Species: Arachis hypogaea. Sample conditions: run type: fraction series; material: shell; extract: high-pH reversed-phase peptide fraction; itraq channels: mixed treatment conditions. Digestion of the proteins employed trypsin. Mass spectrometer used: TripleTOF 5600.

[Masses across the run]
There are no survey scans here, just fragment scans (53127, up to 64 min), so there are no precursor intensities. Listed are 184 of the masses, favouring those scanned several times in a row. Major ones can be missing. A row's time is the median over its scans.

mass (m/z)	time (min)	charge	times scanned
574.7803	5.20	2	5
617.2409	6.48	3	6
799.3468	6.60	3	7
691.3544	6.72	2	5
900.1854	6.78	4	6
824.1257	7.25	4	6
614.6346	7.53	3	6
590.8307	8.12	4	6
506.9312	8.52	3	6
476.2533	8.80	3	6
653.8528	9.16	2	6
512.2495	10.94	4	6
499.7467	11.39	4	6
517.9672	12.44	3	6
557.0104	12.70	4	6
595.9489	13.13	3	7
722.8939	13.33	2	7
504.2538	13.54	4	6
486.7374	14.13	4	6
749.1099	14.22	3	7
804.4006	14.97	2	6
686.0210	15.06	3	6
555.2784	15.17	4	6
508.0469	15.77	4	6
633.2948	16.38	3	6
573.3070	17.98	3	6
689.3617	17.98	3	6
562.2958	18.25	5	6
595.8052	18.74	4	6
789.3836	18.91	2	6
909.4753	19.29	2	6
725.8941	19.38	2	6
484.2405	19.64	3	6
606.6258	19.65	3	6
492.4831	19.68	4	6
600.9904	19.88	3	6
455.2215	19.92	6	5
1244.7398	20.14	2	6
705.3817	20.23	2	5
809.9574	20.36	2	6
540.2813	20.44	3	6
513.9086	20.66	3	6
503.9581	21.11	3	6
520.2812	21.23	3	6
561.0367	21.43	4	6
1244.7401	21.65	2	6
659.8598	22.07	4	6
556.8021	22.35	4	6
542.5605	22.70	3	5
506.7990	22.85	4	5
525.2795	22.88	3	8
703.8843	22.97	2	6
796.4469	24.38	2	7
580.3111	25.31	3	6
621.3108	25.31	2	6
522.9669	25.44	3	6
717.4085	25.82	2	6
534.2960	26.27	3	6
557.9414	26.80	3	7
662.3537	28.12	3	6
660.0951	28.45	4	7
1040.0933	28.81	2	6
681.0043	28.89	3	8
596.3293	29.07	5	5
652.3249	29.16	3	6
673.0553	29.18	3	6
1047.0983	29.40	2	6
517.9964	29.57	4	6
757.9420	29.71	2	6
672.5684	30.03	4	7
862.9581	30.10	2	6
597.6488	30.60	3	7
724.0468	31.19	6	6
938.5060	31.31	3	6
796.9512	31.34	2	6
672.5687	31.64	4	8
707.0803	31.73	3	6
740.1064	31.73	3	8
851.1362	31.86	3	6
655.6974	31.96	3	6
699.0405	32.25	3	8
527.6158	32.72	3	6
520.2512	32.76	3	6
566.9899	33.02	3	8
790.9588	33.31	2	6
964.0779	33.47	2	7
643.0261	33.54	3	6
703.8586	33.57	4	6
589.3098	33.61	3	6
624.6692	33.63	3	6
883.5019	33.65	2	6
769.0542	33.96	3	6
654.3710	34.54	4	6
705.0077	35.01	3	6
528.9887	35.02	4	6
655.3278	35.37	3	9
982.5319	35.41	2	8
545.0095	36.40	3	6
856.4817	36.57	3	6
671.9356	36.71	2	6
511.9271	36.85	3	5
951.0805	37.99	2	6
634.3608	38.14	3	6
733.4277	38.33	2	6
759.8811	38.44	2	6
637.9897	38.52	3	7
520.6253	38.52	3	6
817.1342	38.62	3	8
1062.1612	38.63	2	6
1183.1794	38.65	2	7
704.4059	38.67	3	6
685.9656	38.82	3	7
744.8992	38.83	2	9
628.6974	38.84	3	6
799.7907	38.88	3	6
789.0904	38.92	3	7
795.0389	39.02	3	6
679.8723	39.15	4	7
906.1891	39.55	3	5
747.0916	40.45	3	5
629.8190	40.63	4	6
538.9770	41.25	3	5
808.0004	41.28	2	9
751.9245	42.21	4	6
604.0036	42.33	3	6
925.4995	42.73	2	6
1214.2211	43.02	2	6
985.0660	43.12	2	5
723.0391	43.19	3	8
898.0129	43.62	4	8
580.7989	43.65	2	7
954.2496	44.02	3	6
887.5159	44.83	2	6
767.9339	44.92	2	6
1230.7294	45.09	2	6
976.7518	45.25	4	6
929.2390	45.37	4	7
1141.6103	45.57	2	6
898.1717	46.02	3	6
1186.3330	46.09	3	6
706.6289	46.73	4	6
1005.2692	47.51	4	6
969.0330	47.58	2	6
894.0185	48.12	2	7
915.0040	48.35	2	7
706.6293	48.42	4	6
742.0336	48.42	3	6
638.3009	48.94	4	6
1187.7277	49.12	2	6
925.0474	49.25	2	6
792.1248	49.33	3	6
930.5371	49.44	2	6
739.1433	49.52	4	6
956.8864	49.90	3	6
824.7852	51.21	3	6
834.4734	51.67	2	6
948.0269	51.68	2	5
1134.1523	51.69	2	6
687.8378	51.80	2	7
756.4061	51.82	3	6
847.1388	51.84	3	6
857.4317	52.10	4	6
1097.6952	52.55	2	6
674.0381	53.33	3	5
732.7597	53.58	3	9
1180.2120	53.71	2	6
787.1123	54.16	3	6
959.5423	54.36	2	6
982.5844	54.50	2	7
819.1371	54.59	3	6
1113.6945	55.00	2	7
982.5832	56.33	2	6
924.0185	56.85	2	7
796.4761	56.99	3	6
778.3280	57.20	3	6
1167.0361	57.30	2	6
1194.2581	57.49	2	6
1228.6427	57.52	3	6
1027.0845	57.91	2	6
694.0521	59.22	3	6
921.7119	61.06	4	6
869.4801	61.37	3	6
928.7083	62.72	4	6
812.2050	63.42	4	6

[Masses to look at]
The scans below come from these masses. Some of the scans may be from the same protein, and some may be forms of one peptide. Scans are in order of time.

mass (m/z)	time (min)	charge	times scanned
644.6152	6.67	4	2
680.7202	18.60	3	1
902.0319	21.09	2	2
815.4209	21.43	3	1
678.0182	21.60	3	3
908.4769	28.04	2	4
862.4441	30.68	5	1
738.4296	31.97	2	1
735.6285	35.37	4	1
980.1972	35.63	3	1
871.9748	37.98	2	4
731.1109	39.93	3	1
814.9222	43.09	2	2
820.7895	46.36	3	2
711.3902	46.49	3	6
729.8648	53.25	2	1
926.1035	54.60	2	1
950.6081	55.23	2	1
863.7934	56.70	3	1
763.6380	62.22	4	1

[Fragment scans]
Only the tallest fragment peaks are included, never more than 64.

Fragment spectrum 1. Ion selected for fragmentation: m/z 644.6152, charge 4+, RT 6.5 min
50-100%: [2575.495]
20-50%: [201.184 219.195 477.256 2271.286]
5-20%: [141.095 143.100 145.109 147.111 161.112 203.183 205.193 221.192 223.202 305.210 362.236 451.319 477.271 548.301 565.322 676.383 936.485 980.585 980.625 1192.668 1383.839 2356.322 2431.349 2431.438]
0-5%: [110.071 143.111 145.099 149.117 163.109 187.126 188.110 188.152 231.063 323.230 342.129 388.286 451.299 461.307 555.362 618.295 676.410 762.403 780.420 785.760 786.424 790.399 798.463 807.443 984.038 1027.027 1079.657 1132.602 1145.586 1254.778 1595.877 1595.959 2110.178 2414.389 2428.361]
Candidate: [+304.2054]-GDAK[+304.2054]PDEEELK[+304.2054]K[+304.2054]
Estimated probability: 0.99
Labelled peaks:
305.210: tag ion
362.236: b1
451.319: y1
477.256: b2
548.301: b3
790.399: b9++
798.463: y8++
980.585: b4
1192.668: b6
1254.778: y5
1383.839: y6
2575.495: prec

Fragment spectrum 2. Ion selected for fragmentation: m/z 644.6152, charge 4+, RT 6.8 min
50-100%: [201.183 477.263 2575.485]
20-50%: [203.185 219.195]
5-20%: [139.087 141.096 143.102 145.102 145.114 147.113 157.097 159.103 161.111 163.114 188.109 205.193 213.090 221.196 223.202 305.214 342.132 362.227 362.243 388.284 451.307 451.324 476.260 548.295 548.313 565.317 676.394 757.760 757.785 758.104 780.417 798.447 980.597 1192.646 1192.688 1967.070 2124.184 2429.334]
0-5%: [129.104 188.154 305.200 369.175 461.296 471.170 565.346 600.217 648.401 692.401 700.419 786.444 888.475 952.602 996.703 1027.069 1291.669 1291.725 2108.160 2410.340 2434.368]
The same precursor as scan 1 and at about the same time. Recurring here: scan 1's b2, b3, b4, b6, y1 and y8++.
Candidate: [+304.2054]-GDAK[+304.2054]PDEEELK[+304.2054]K[+304.2054]
Estimated probability: 0.99
Labelled peaks:
305.214: tag ion
451.324: y1
477.263: b2
548.295: b3
700.419: y10+++
798.447: y8++
952.602: a4
980.597: b4
996.703: y3
1192.688: b6
2108.160: b11-NH3
2575.485: prec

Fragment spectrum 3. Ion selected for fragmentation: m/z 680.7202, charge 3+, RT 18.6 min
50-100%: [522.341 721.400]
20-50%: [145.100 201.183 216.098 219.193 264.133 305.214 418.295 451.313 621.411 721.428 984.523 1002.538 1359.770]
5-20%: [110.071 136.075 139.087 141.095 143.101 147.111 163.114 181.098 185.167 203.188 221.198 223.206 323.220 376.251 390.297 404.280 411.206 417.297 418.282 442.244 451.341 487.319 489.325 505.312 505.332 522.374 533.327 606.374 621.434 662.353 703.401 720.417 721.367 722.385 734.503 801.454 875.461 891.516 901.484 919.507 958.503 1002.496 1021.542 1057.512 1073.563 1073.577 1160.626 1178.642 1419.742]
Candidate: [+304.2054]-LSTDPTTASQLVAK[+304.2054]
Estimated probability: 0.99
Labelled peaks:
305.214: tag ion
390.297: a1
418.295: b1
451.313: y1
487.319: b2-H2O
505.332: b2
606.374: b3
621.434: y3
703.401: b4-H2O
721.400: b4
734.503: y4
901.484: b6-H2O
919.507: b6
1002.538: b7-H2O
1073.577: b8-H2O
1160.626: b9-H2O
1178.642: b9
1419.742: b11

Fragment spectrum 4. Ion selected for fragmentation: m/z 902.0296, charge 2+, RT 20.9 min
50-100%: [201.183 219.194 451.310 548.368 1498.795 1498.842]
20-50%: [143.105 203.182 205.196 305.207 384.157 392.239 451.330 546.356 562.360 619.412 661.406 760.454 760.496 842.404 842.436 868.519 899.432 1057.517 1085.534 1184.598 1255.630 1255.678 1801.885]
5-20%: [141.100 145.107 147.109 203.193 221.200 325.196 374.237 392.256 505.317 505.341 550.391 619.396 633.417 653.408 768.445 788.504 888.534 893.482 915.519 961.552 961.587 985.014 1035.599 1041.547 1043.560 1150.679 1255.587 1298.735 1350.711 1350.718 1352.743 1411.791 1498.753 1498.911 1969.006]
Candidate: [+304.2054]-SLGVVQFDTTK[+304.2054]
Estimated probability: 0.99
Labelled peaks:
305.207: tag ion
392.239: b1
451.310: y1
505.317: b2
562.360: b3
633.417: a4
653.408: y3
661.406: b4
760.496: b5
768.445: y4
888.534: b6
915.519: y5
1035.599: b7
1043.560: y6
1298.735: y9
1352.743: b10
1411.791: y10

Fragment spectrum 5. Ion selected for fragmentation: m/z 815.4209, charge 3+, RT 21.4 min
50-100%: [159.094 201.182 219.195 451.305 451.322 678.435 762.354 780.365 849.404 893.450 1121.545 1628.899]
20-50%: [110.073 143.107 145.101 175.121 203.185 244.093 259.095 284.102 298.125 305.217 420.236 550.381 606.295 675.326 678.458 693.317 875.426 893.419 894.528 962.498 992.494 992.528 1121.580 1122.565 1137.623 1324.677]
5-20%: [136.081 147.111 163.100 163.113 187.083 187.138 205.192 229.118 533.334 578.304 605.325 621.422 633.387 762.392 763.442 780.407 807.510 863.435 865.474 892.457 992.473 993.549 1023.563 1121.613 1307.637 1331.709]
Candidate: [+304.2054]-DGESSIVEWNESEGAVK[+304.2054]
Estimated probability: 0.99
Labelled peaks:
159.094: imm W
229.118: int. VE
244.093: int. NE
420.236: b1
451.322: y1
550.381: y2
578.304: a3
606.295: b3
621.422: y3
675.326: b4-H2O
678.435: y4
762.354: b5-H2O
780.365: b5
875.426: b6-H2O
893.450: b6
894.528: y6
992.528: b7
1023.563: y7
1121.580: b8
1137.623: y8
1307.637: b9

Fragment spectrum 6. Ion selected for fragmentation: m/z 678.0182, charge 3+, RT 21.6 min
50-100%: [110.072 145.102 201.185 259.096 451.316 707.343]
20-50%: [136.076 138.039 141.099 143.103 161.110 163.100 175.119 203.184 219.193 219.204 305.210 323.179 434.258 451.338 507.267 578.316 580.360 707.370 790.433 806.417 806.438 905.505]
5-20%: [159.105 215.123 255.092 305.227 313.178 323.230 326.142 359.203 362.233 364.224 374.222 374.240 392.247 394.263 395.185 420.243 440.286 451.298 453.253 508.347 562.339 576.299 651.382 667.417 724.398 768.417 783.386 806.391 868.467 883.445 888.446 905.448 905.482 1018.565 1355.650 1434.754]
Candidate: [+304.2054]-SDAEVVLMDTSEK[+304.2054]
Estimated probability: 0.99
Labelled peaks:
305.210: tag ion
392.247: b1
451.316: y1
507.267: b2
578.316: b3
580.360: y2
707.343: b4
806.417: b5
905.482: b6
1018.565: b7

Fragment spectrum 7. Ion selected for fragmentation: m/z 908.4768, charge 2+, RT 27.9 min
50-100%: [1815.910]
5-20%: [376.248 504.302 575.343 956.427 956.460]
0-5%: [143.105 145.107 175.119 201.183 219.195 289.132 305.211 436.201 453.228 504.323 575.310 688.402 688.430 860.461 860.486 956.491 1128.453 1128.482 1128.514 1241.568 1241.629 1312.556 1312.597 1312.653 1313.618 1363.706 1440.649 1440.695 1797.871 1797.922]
Candidate: [+304.2054]-AQALGDSSSLEFMR
Estimated probability: 0.99
Labelled peaks:
175.119: y1
289.132: y2-NH3
305.211: tag ion
376.248: b1
436.201: y3-NH3
453.228: y3
504.302: b2
575.343: b3
688.430: b4
860.486: b6
956.460: y8
1128.514: y10
1241.568: y11
1312.597: y12
1363.706: b11
1440.695: y13

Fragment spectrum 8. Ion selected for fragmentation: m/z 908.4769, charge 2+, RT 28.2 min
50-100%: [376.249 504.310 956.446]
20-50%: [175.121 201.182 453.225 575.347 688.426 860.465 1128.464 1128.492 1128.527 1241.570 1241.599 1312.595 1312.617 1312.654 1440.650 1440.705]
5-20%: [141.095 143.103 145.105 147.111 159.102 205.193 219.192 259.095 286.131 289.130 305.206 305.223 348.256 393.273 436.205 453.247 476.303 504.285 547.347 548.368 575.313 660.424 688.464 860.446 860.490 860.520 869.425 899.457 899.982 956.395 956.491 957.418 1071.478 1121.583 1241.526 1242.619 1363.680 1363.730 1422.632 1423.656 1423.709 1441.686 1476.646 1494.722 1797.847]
The same precursor as scan 7 and at about the same time. The peaks in common include that scan's b11, y1, y3, y8, y10, y11, y12 and y13.
Candidate: [+304.2054]-AQALGDSSSLEFMR
Estimated probability: 0.99
Labelled peaks:
175.121: y1
289.130: y2-NH3
348.256: a1
376.249: b1
436.205: y3-NH3
453.225: y3
504.310: b2
547.347: a3
575.347: b3
688.426: b4
860.490: b6
869.425: y7
899.457: prec-H2O++
956.446: y8
1071.478: y9
1121.583: b9
1128.492: y10
1241.570: y11
1312.617: y12
1363.680: b11
1423.656: y13-NH3
1440.705: y13

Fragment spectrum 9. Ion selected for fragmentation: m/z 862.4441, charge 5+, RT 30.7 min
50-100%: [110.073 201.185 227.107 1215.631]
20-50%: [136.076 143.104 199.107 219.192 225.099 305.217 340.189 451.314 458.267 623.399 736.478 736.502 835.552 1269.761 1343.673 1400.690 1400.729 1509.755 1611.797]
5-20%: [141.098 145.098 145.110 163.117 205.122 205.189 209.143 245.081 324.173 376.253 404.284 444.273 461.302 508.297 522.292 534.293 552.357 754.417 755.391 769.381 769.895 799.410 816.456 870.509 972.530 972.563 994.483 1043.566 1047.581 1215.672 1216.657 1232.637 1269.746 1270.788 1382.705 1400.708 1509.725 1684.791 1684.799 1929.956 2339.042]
Candidate: [+304.2054]-RPEEVGAGDQGHM[+15.9949]FGYATDETPELMPLSHVLATK[+304.2054]
Estimated probability: 0.85
Close rivals: [+304.2054]-RPEEVGAGDQGHMFGYATDETPELM[+15.9949]PLSHVLATK[+304.2054] 0.10
Labelled peaks for the first candidate:
110.073: imm H
136.076: imm Y
199.107: int. TP
451.314: y1
458.267: b5++
461.302: b1
522.292: b7++
552.357: y2
623.399: y3
736.478: y4
769.381: b12++
799.410: b4-NH3
816.456: b4
835.552: y5
870.509: y13++
972.530: b6
1043.566: b7
1215.631: b9
1269.761: y9
1343.673: b10
1382.705: b11-H2O
1400.708: b11
1684.799: b13
2339.042: b19

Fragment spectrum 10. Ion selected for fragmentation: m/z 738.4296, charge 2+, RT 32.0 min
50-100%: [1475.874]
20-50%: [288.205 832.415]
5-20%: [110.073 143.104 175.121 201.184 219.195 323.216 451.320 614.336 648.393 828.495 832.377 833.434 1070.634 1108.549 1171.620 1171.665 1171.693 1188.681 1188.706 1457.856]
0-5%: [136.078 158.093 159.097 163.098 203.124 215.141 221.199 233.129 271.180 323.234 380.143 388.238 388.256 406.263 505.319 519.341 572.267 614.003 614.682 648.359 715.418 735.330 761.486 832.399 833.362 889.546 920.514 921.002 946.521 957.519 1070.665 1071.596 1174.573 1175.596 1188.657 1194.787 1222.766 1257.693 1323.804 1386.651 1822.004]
Candidate: [+304.2054]-TLELQLADLR
Estimated probability: 0.99
Labelled peaks:
158.093: y1-NH3
175.121: y1
271.180: y2-NH3
288.205: y2
406.263: b1
519.341: b2
648.393: b3
715.418: y6
761.486: b4
828.495: y7
889.546: b5
957.519: y8
1070.634: y9
1171.665: b8-NH3
1188.681: b8

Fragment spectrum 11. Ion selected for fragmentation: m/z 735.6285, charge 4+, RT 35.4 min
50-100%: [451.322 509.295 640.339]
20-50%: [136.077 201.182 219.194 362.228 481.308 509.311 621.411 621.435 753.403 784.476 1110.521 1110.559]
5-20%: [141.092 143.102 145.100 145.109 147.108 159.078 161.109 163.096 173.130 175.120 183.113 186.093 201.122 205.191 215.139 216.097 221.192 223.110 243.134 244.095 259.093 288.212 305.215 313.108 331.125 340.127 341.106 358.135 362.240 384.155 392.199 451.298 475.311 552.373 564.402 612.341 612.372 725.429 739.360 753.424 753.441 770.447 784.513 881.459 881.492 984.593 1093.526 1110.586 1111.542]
Candidate: [+304.2054]-GFMIQGGDISAGDGTGGESIYGLK[+304.2054] via the M+1 peak
Estimated probability: 0.90
Labelled peaks:
136.077: imm Y
159.078: int. SA
173.130: int. IS-CO
183.113: int. IS-H2O
201.122: int. IS
216.097: int. SAG
305.215: tag ion
331.125: int. SAGD
358.135: int. QGGD
362.240: b1
392.199: int. FMI
451.322: y1
481.308: a2
509.295: b2
564.402: y2
612.341: a3
621.435: y3
640.339: b3
725.429: a4
753.424: b4
784.476: y4
881.492: b5
984.593: y6
1093.526: b8-NH3
1110.559: b8

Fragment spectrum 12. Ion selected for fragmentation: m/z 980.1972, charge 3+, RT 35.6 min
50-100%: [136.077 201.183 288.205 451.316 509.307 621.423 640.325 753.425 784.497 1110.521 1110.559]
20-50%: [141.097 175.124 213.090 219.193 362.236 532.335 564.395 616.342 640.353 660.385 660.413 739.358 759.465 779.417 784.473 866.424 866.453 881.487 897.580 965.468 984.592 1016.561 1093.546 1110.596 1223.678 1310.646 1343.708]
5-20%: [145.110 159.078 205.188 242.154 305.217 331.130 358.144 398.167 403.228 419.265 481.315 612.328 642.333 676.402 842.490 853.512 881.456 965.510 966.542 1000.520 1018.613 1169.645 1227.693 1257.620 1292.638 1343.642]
Candidate: [+304.2054]-GFMIQGGDISAGDGTGGESIYGLK[+304.2054]
Estimated probability: 0.99
Labelled peaks:
136.077: imm Y
159.078: int. SA
362.236: b1
451.316: y1
481.315: a2
509.307: b2
564.395: y2
621.423: y3
640.353: b3
753.425: b4
779.417: y13++
784.497: y4
881.487: b5
897.580: y5
984.592: y6
1093.546: y20++
1110.559: b8
1227.693: y9
1292.638: b10-H2O
1310.646: b10

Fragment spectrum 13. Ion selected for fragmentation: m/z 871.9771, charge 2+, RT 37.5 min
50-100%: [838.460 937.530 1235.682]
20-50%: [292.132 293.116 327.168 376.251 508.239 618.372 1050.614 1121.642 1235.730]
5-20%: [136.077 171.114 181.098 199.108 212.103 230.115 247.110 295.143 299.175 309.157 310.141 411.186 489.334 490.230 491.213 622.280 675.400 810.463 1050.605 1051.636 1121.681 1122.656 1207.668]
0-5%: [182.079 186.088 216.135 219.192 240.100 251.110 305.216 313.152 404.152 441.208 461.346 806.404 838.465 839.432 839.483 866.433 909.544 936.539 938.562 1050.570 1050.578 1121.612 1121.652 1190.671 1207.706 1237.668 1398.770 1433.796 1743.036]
Candidate: [+304.2054]-AIEGYVLANPTQY
Estimated probability: 0.99
Labelled peaks:
136.077: imm Y
171.114: int. PT-CO
181.098: int. PT-H2O
182.079: y1
186.088: int. AN
199.108: int. PT
212.103: int. NP
230.115: int. TQ
292.132: y2-H2O
293.116: y2-NH3
309.157: int. PTQ-H2O
310.141: y2
313.152: int. NPT
327.168: int. PTQ
376.251: b1
411.186: y3
441.208: int. NPTQ
461.346: a2
489.334: b2
490.230: y4-H2O
491.213: y4-NH3
508.239: y4
618.372: b3
622.280: y5
675.400: b4
806.404: y7
810.463: a5
838.460: b5
937.530: b6
1050.614: b7
1121.652: b8
1122.656: b8 isotope
1207.706: a9
1235.682: b9
1433.796: b11

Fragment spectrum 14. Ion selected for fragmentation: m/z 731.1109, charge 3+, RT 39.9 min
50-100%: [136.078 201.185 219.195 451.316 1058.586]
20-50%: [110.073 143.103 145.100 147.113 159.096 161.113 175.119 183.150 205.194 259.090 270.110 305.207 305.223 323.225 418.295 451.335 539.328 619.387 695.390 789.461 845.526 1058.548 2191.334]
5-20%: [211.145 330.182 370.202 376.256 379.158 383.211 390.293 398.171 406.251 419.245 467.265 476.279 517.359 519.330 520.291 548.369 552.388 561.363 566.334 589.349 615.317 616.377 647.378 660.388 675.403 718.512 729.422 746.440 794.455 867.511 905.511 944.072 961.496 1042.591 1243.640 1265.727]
Candidate: [+304.2054]-LVALK[+304.2054]PGDTVLGMIR
Estimated probability: 0.90
Labelled peaks:
175.119: y1
390.293: a1
418.295: b1
419.245: y3
517.359: b2
589.349: y5
789.461: y7
944.072: b13-NH3++
961.496: y9
1058.548: y10
2191.334: prec

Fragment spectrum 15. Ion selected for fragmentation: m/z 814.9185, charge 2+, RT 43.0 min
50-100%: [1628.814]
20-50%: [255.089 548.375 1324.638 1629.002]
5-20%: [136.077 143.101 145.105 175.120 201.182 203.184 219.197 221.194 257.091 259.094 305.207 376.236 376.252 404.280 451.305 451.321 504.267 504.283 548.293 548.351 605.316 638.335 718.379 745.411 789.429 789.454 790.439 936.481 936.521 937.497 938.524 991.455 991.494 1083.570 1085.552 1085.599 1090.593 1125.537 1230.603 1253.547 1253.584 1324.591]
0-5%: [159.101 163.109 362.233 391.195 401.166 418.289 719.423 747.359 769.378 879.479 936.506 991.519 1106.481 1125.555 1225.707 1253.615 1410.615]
Candidate: [+304.2054]-AFDMIQDLSER
Estimated probability: 0.90
Labelled peaks:
175.120: y1
376.252: b1
391.195: y3
504.283: y4
638.335: b3
747.359: y6
769.378: b4
991.494: y8
1125.555: b7
1253.584: y10

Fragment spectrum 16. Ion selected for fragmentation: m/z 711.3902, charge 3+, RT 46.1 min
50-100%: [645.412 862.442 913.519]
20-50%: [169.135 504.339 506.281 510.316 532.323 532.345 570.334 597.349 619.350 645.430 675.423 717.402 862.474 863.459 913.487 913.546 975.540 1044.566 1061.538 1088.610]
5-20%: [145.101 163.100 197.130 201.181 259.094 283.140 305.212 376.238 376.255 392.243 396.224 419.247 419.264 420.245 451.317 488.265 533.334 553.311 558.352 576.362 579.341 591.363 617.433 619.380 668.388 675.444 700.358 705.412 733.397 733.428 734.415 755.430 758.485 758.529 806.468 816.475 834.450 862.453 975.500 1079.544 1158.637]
Candidate: [+304.2054]-SNLNEILMPVFPGQLR
Estimated probability: 0.99
Labelled peaks:
283.140: int. PGQ
305.212: tag ion
392.243: b1
396.224: int. PGQL
506.281: b2
553.311: y5-NH3
570.334: y5
619.380: b3
705.412: a4
717.402: y6
733.428: b4
816.475: y7
862.453: b5
862.474: y15-NH3++
913.519: y8
975.540: b6
1044.566: y9
1088.610: b7

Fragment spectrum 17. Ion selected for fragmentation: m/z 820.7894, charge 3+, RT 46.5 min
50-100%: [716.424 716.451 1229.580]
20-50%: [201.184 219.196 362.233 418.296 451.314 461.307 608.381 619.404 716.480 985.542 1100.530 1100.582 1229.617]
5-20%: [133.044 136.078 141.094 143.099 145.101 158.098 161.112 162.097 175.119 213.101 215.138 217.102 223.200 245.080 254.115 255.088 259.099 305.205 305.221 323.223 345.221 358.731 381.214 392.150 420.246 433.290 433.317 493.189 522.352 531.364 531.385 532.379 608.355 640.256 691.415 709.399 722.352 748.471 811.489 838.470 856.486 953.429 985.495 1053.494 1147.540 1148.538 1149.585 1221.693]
Candidate: [+304.2054]-GVFTFEDEITSTLPPAK[+304.2054]
Estimated probability: 0.99
Labelled peaks:
358.731: y4++
362.233: b1
451.314: y1
461.307: b2
493.189: int. TFED
522.352: y2
608.381: b3
619.404: y3
691.415: b4-H2O
716.451: y4
838.470: b5-H2O
856.486: b5
985.542: b6
1229.617: b8

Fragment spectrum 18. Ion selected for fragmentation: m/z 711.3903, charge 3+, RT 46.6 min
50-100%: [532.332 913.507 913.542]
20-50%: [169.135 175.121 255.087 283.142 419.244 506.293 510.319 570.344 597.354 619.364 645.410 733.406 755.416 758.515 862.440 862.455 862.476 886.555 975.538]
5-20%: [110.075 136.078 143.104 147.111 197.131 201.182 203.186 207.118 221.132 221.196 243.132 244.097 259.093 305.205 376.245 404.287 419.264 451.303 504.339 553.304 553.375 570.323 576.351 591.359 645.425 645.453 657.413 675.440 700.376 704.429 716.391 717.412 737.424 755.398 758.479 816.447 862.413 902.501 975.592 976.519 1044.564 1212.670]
Same precursor as scan 16. Shared peaks include that scan's b2, b5, b6, y5, y6 and y9.
Candidate: [+304.2054]-SNLNEILMPVFPGQLR
Estimated probability: 0.99
Labelled peaks:
175.121: y1
283.142: int. PGQ
506.293: b2
553.304: y5-NH3
570.344: y5
619.364: b3
700.376: y6-NH3
716.391: b4-NH3
717.412: y6
733.406: b4
862.455: b5
913.542: y8
975.538: b6
1044.564: y9

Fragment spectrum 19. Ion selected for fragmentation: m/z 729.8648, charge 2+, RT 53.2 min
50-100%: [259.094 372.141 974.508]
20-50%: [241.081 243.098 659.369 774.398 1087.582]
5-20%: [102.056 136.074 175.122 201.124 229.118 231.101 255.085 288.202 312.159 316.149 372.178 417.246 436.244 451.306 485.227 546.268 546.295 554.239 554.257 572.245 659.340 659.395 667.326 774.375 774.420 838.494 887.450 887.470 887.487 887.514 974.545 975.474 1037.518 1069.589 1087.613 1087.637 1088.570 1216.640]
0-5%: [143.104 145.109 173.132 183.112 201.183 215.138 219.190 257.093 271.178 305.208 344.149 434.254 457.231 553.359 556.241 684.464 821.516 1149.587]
Candidate: [+42.0106]-AEELSLDLEELR
Estimated probability: 0.99
Labelled peaks:
102.056: imm E
175.122: y1
183.112: int. LS-H2O
201.124: int. LS
229.118: int. LD
241.081: int. EE-H2O
243.098: b2
259.094: int. EE
271.178: y2-NH3
288.202: y2
316.149: int. SLD
344.149: a3
372.141: b3
372.178: int. EEL
417.246: y3
457.231: a4
485.227: b4
546.295: y4
554.239: b5-H2O
572.245: b5
659.369: y5
667.326: b6-H2O
774.398: y6
887.487: y7
974.508: y8
1069.589: y9-H2O
1087.613: y9
1216.640: y10

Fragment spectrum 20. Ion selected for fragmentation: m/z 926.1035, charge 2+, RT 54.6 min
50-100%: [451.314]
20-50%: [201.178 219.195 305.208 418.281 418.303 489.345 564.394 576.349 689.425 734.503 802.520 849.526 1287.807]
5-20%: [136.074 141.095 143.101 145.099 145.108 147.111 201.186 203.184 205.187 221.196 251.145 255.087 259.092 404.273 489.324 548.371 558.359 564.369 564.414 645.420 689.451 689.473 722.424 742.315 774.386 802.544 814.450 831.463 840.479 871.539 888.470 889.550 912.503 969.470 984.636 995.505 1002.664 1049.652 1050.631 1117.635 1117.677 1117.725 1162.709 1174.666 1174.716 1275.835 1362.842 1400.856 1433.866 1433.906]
Candidate: [+304.2054]-LASLISLDGIIK[+304.2054]
Estimated probability: 0.99
Labelled peaks:
418.303: b1
451.314: y1
548.371: a3
558.359: b3-H2O
564.394: y2
689.451: b4
734.503: y4
802.544: b5
849.526: y5
871.539: b6-H2O
889.550: b6
984.636: b7-H2O
1002.664: b7
1049.652: y7
1117.677: b8
1174.716: b9
1275.835: y9
1287.807: b10
1362.842: y10
1400.856: b11
1433.906: y11

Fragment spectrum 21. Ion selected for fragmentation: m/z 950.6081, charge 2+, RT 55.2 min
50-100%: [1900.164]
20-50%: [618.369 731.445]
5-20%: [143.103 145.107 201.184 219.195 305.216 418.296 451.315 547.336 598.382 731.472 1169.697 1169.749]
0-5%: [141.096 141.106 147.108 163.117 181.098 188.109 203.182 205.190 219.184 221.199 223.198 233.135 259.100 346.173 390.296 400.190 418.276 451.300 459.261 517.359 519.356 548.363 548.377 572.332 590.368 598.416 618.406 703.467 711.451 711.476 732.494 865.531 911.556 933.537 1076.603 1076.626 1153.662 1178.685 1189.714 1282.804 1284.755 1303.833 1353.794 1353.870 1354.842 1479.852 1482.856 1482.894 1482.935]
Candidate: [+304.2054]-IEALPTFIIFK[+304.2054]
Estimated probability: 0.99
Labelled peaks:
346.173: int. PTF
390.296: a1
418.296: b1
451.315: y1
459.261: int. LPTF
547.336: b2
598.382: y2
618.369: b3
703.467: a4
711.476: y3
731.472: b4
911.556: b6-H2O
1076.626: b7
1189.714: b8
1282.804: y8
1353.870: y9
1482.894: y10
1900.164: prec

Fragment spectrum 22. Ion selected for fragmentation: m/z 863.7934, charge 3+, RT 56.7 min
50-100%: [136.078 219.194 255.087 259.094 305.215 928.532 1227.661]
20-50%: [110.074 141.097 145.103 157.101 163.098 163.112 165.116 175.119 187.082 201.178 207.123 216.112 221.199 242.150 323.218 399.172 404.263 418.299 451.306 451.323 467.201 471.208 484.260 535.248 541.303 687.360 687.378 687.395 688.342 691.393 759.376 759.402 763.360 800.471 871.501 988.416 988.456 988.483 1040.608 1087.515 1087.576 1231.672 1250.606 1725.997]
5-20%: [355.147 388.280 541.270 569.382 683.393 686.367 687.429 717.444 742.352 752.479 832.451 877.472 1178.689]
Candidate: not identified

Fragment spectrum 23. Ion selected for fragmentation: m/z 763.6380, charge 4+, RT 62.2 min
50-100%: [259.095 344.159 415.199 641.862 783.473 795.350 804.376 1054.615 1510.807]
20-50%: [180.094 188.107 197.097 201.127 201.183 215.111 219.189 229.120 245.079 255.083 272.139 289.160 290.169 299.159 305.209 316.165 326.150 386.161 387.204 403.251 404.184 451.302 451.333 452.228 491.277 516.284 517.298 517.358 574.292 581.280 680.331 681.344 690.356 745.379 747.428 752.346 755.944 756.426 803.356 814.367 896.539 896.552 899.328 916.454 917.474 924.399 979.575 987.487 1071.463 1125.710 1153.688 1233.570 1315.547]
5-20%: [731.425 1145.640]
Candidate: [+304.2054]-VLHEITGVELDILDEFEDVEYNR
Estimated probability: 0.99
Labelled peaks:
272.139: y2-NH3
289.160: y2
305.209: tag ion
452.228: y3
517.358: b2
641.862: b9++
680.331: y5
783.473: b4
795.350: y6
896.552: b5
924.399: y7
979.575: b6-H2O
1054.615: b7
1071.463: y8
1153.688: b8
1315.547: y10
1510.807: b11

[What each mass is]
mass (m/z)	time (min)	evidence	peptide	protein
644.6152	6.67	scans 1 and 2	[+304.2054]-GDAK[+304.2054]PDEEELK[+304.2054]K[+304.2054]	Bet v I/Major latex protein domain-containing protein (A0A445AWT1)
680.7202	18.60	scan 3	[+304.2054]-LSTDPTTASQLVAK[+304.2054]	mitochondrial processing peptidase (A0A445CG04)
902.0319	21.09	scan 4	[+304.2054]-SLGVVQFDTTK[+304.2054]	CTLH domain-containing protein (A0A445BQL9)
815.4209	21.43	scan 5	[+304.2054]-DGESSIVEWNESEGAVK[+304.2054]	CTLH domain-containing protein (A0A445BQL9)
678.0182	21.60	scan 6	[+304.2054]-SDAEVVLMDTSEK[+304.2054]	Putative gamma-glutamylcyclotransferase (A0A445B447)
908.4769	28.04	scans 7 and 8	[+304.2054]-AQALGDSSSLEFMR	Histidine kinase/HSP90-like ATPase domain-containing protein (A0A444Z3X1)
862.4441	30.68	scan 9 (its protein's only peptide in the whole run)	[+304.2054]-RPEEVGAGDQGHM[+15.9949]FGYATDETPELMPLSHVLATK[+304.2054] (site uncertain)	S-adenosylmethionine synthase (A0A444YIX8) (rests on one peptide)
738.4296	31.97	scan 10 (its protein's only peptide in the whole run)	[+304.2054]-TLELQLADLR	Alpha-taxilin (A0A444XSU0) (rests on one peptide)
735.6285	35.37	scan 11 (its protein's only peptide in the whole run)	[+304.2054]-GFMIQGGDISAGDGTGGESIYGLK[+304.2054] via the M+1 peak	peptidylprolyl isomerase (A0A445B783) (rests on one peptide)
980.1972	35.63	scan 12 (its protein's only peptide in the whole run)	[+304.2054]-GFMIQGGDISAGDGTGGESIYGLK[+304.2054]	peptidylprolyl isomerase (A0A445B783) (rests on one peptide)
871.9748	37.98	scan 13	[+304.2054]-AIEGYVLANPTQY	a variant or close relative of Bet v I/Major latex protein domain-containing protein (A0A445AWT1)
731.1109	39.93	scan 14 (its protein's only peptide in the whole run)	[+304.2054]-LVALK[+304.2054]PGDTVLGMIR	Protein PEP-RELATED DEVELOPMENT ARRESTED 1, chloroplastic (A0A445BNK1) (rests on one peptide)
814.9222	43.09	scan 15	[+304.2054]-AFDMIQDLSER	Histidine kinase/HSP90-like ATPase domain-containing protein (A0A444Z3X1)
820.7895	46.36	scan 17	[+304.2054]-GVFTFEDEITSTLPPAK[+304.2054]	a variant or close relative of Bet v I/Major latex protein domain-containing protein (A0A445AWT1)
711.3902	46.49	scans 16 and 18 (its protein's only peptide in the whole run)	[+304.2054]-SNLNEILMPVFPGQLR	UDP-glucose:glycoprotein glucosyltransferase (A0A445BA60) (rests on one peptide)
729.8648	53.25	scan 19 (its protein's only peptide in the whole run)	[+42.0106]-AEELSLDLEELR	Calcyclin-binding protein (A0A444ZJ15) (rests on one peptide)
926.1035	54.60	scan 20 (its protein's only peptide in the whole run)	[+304.2054]-LASLISLDGIIK[+304.2054]	Kinesin motor domain-containing protein (A0A445DPX7) (rests on one peptide)
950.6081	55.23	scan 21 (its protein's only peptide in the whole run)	[+304.2054]-IEALPTFIIFK[+304.2054]	Thioredoxin Y1 (A0A444XTJ9) (rests on one peptide)
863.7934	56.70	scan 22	unlabelled	-
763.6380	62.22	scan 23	[+304.2054]-VLHEITGVELDILDEFEDVEYNR	Putative gamma-glutamylcyclotransferase (A0A445B447)

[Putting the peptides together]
- Scans 1, 2, 13 and 17: 3 peptides of Bet v I/Major latex protein domain-containing protein (Ahy_B01g055598, A0A445AWT1) or of its close relatives.
- Scans 4 and 5: 2 peptides of CTLH domain-containing protein (Ahy_A09g046666, A0A445BQL9). These scans cover residues 576-592 and 602-612 of its 1138 residues.
- Scans 6 and 23: 2 peptides of Putative gamma-glutamylcyclotransferase (Ahy_A10g048020, A0A445B447). These scans cover residues 67-102 of its 175 residues.
- Scans 7, 8 and 15: 2 peptides of Histidine kinase/HSP90-like ATPase domain-containing protein (Ahy_B05g076766, A0A444Z3X1). These scans cover residues 474-484 and 670-683 of its 800 residues.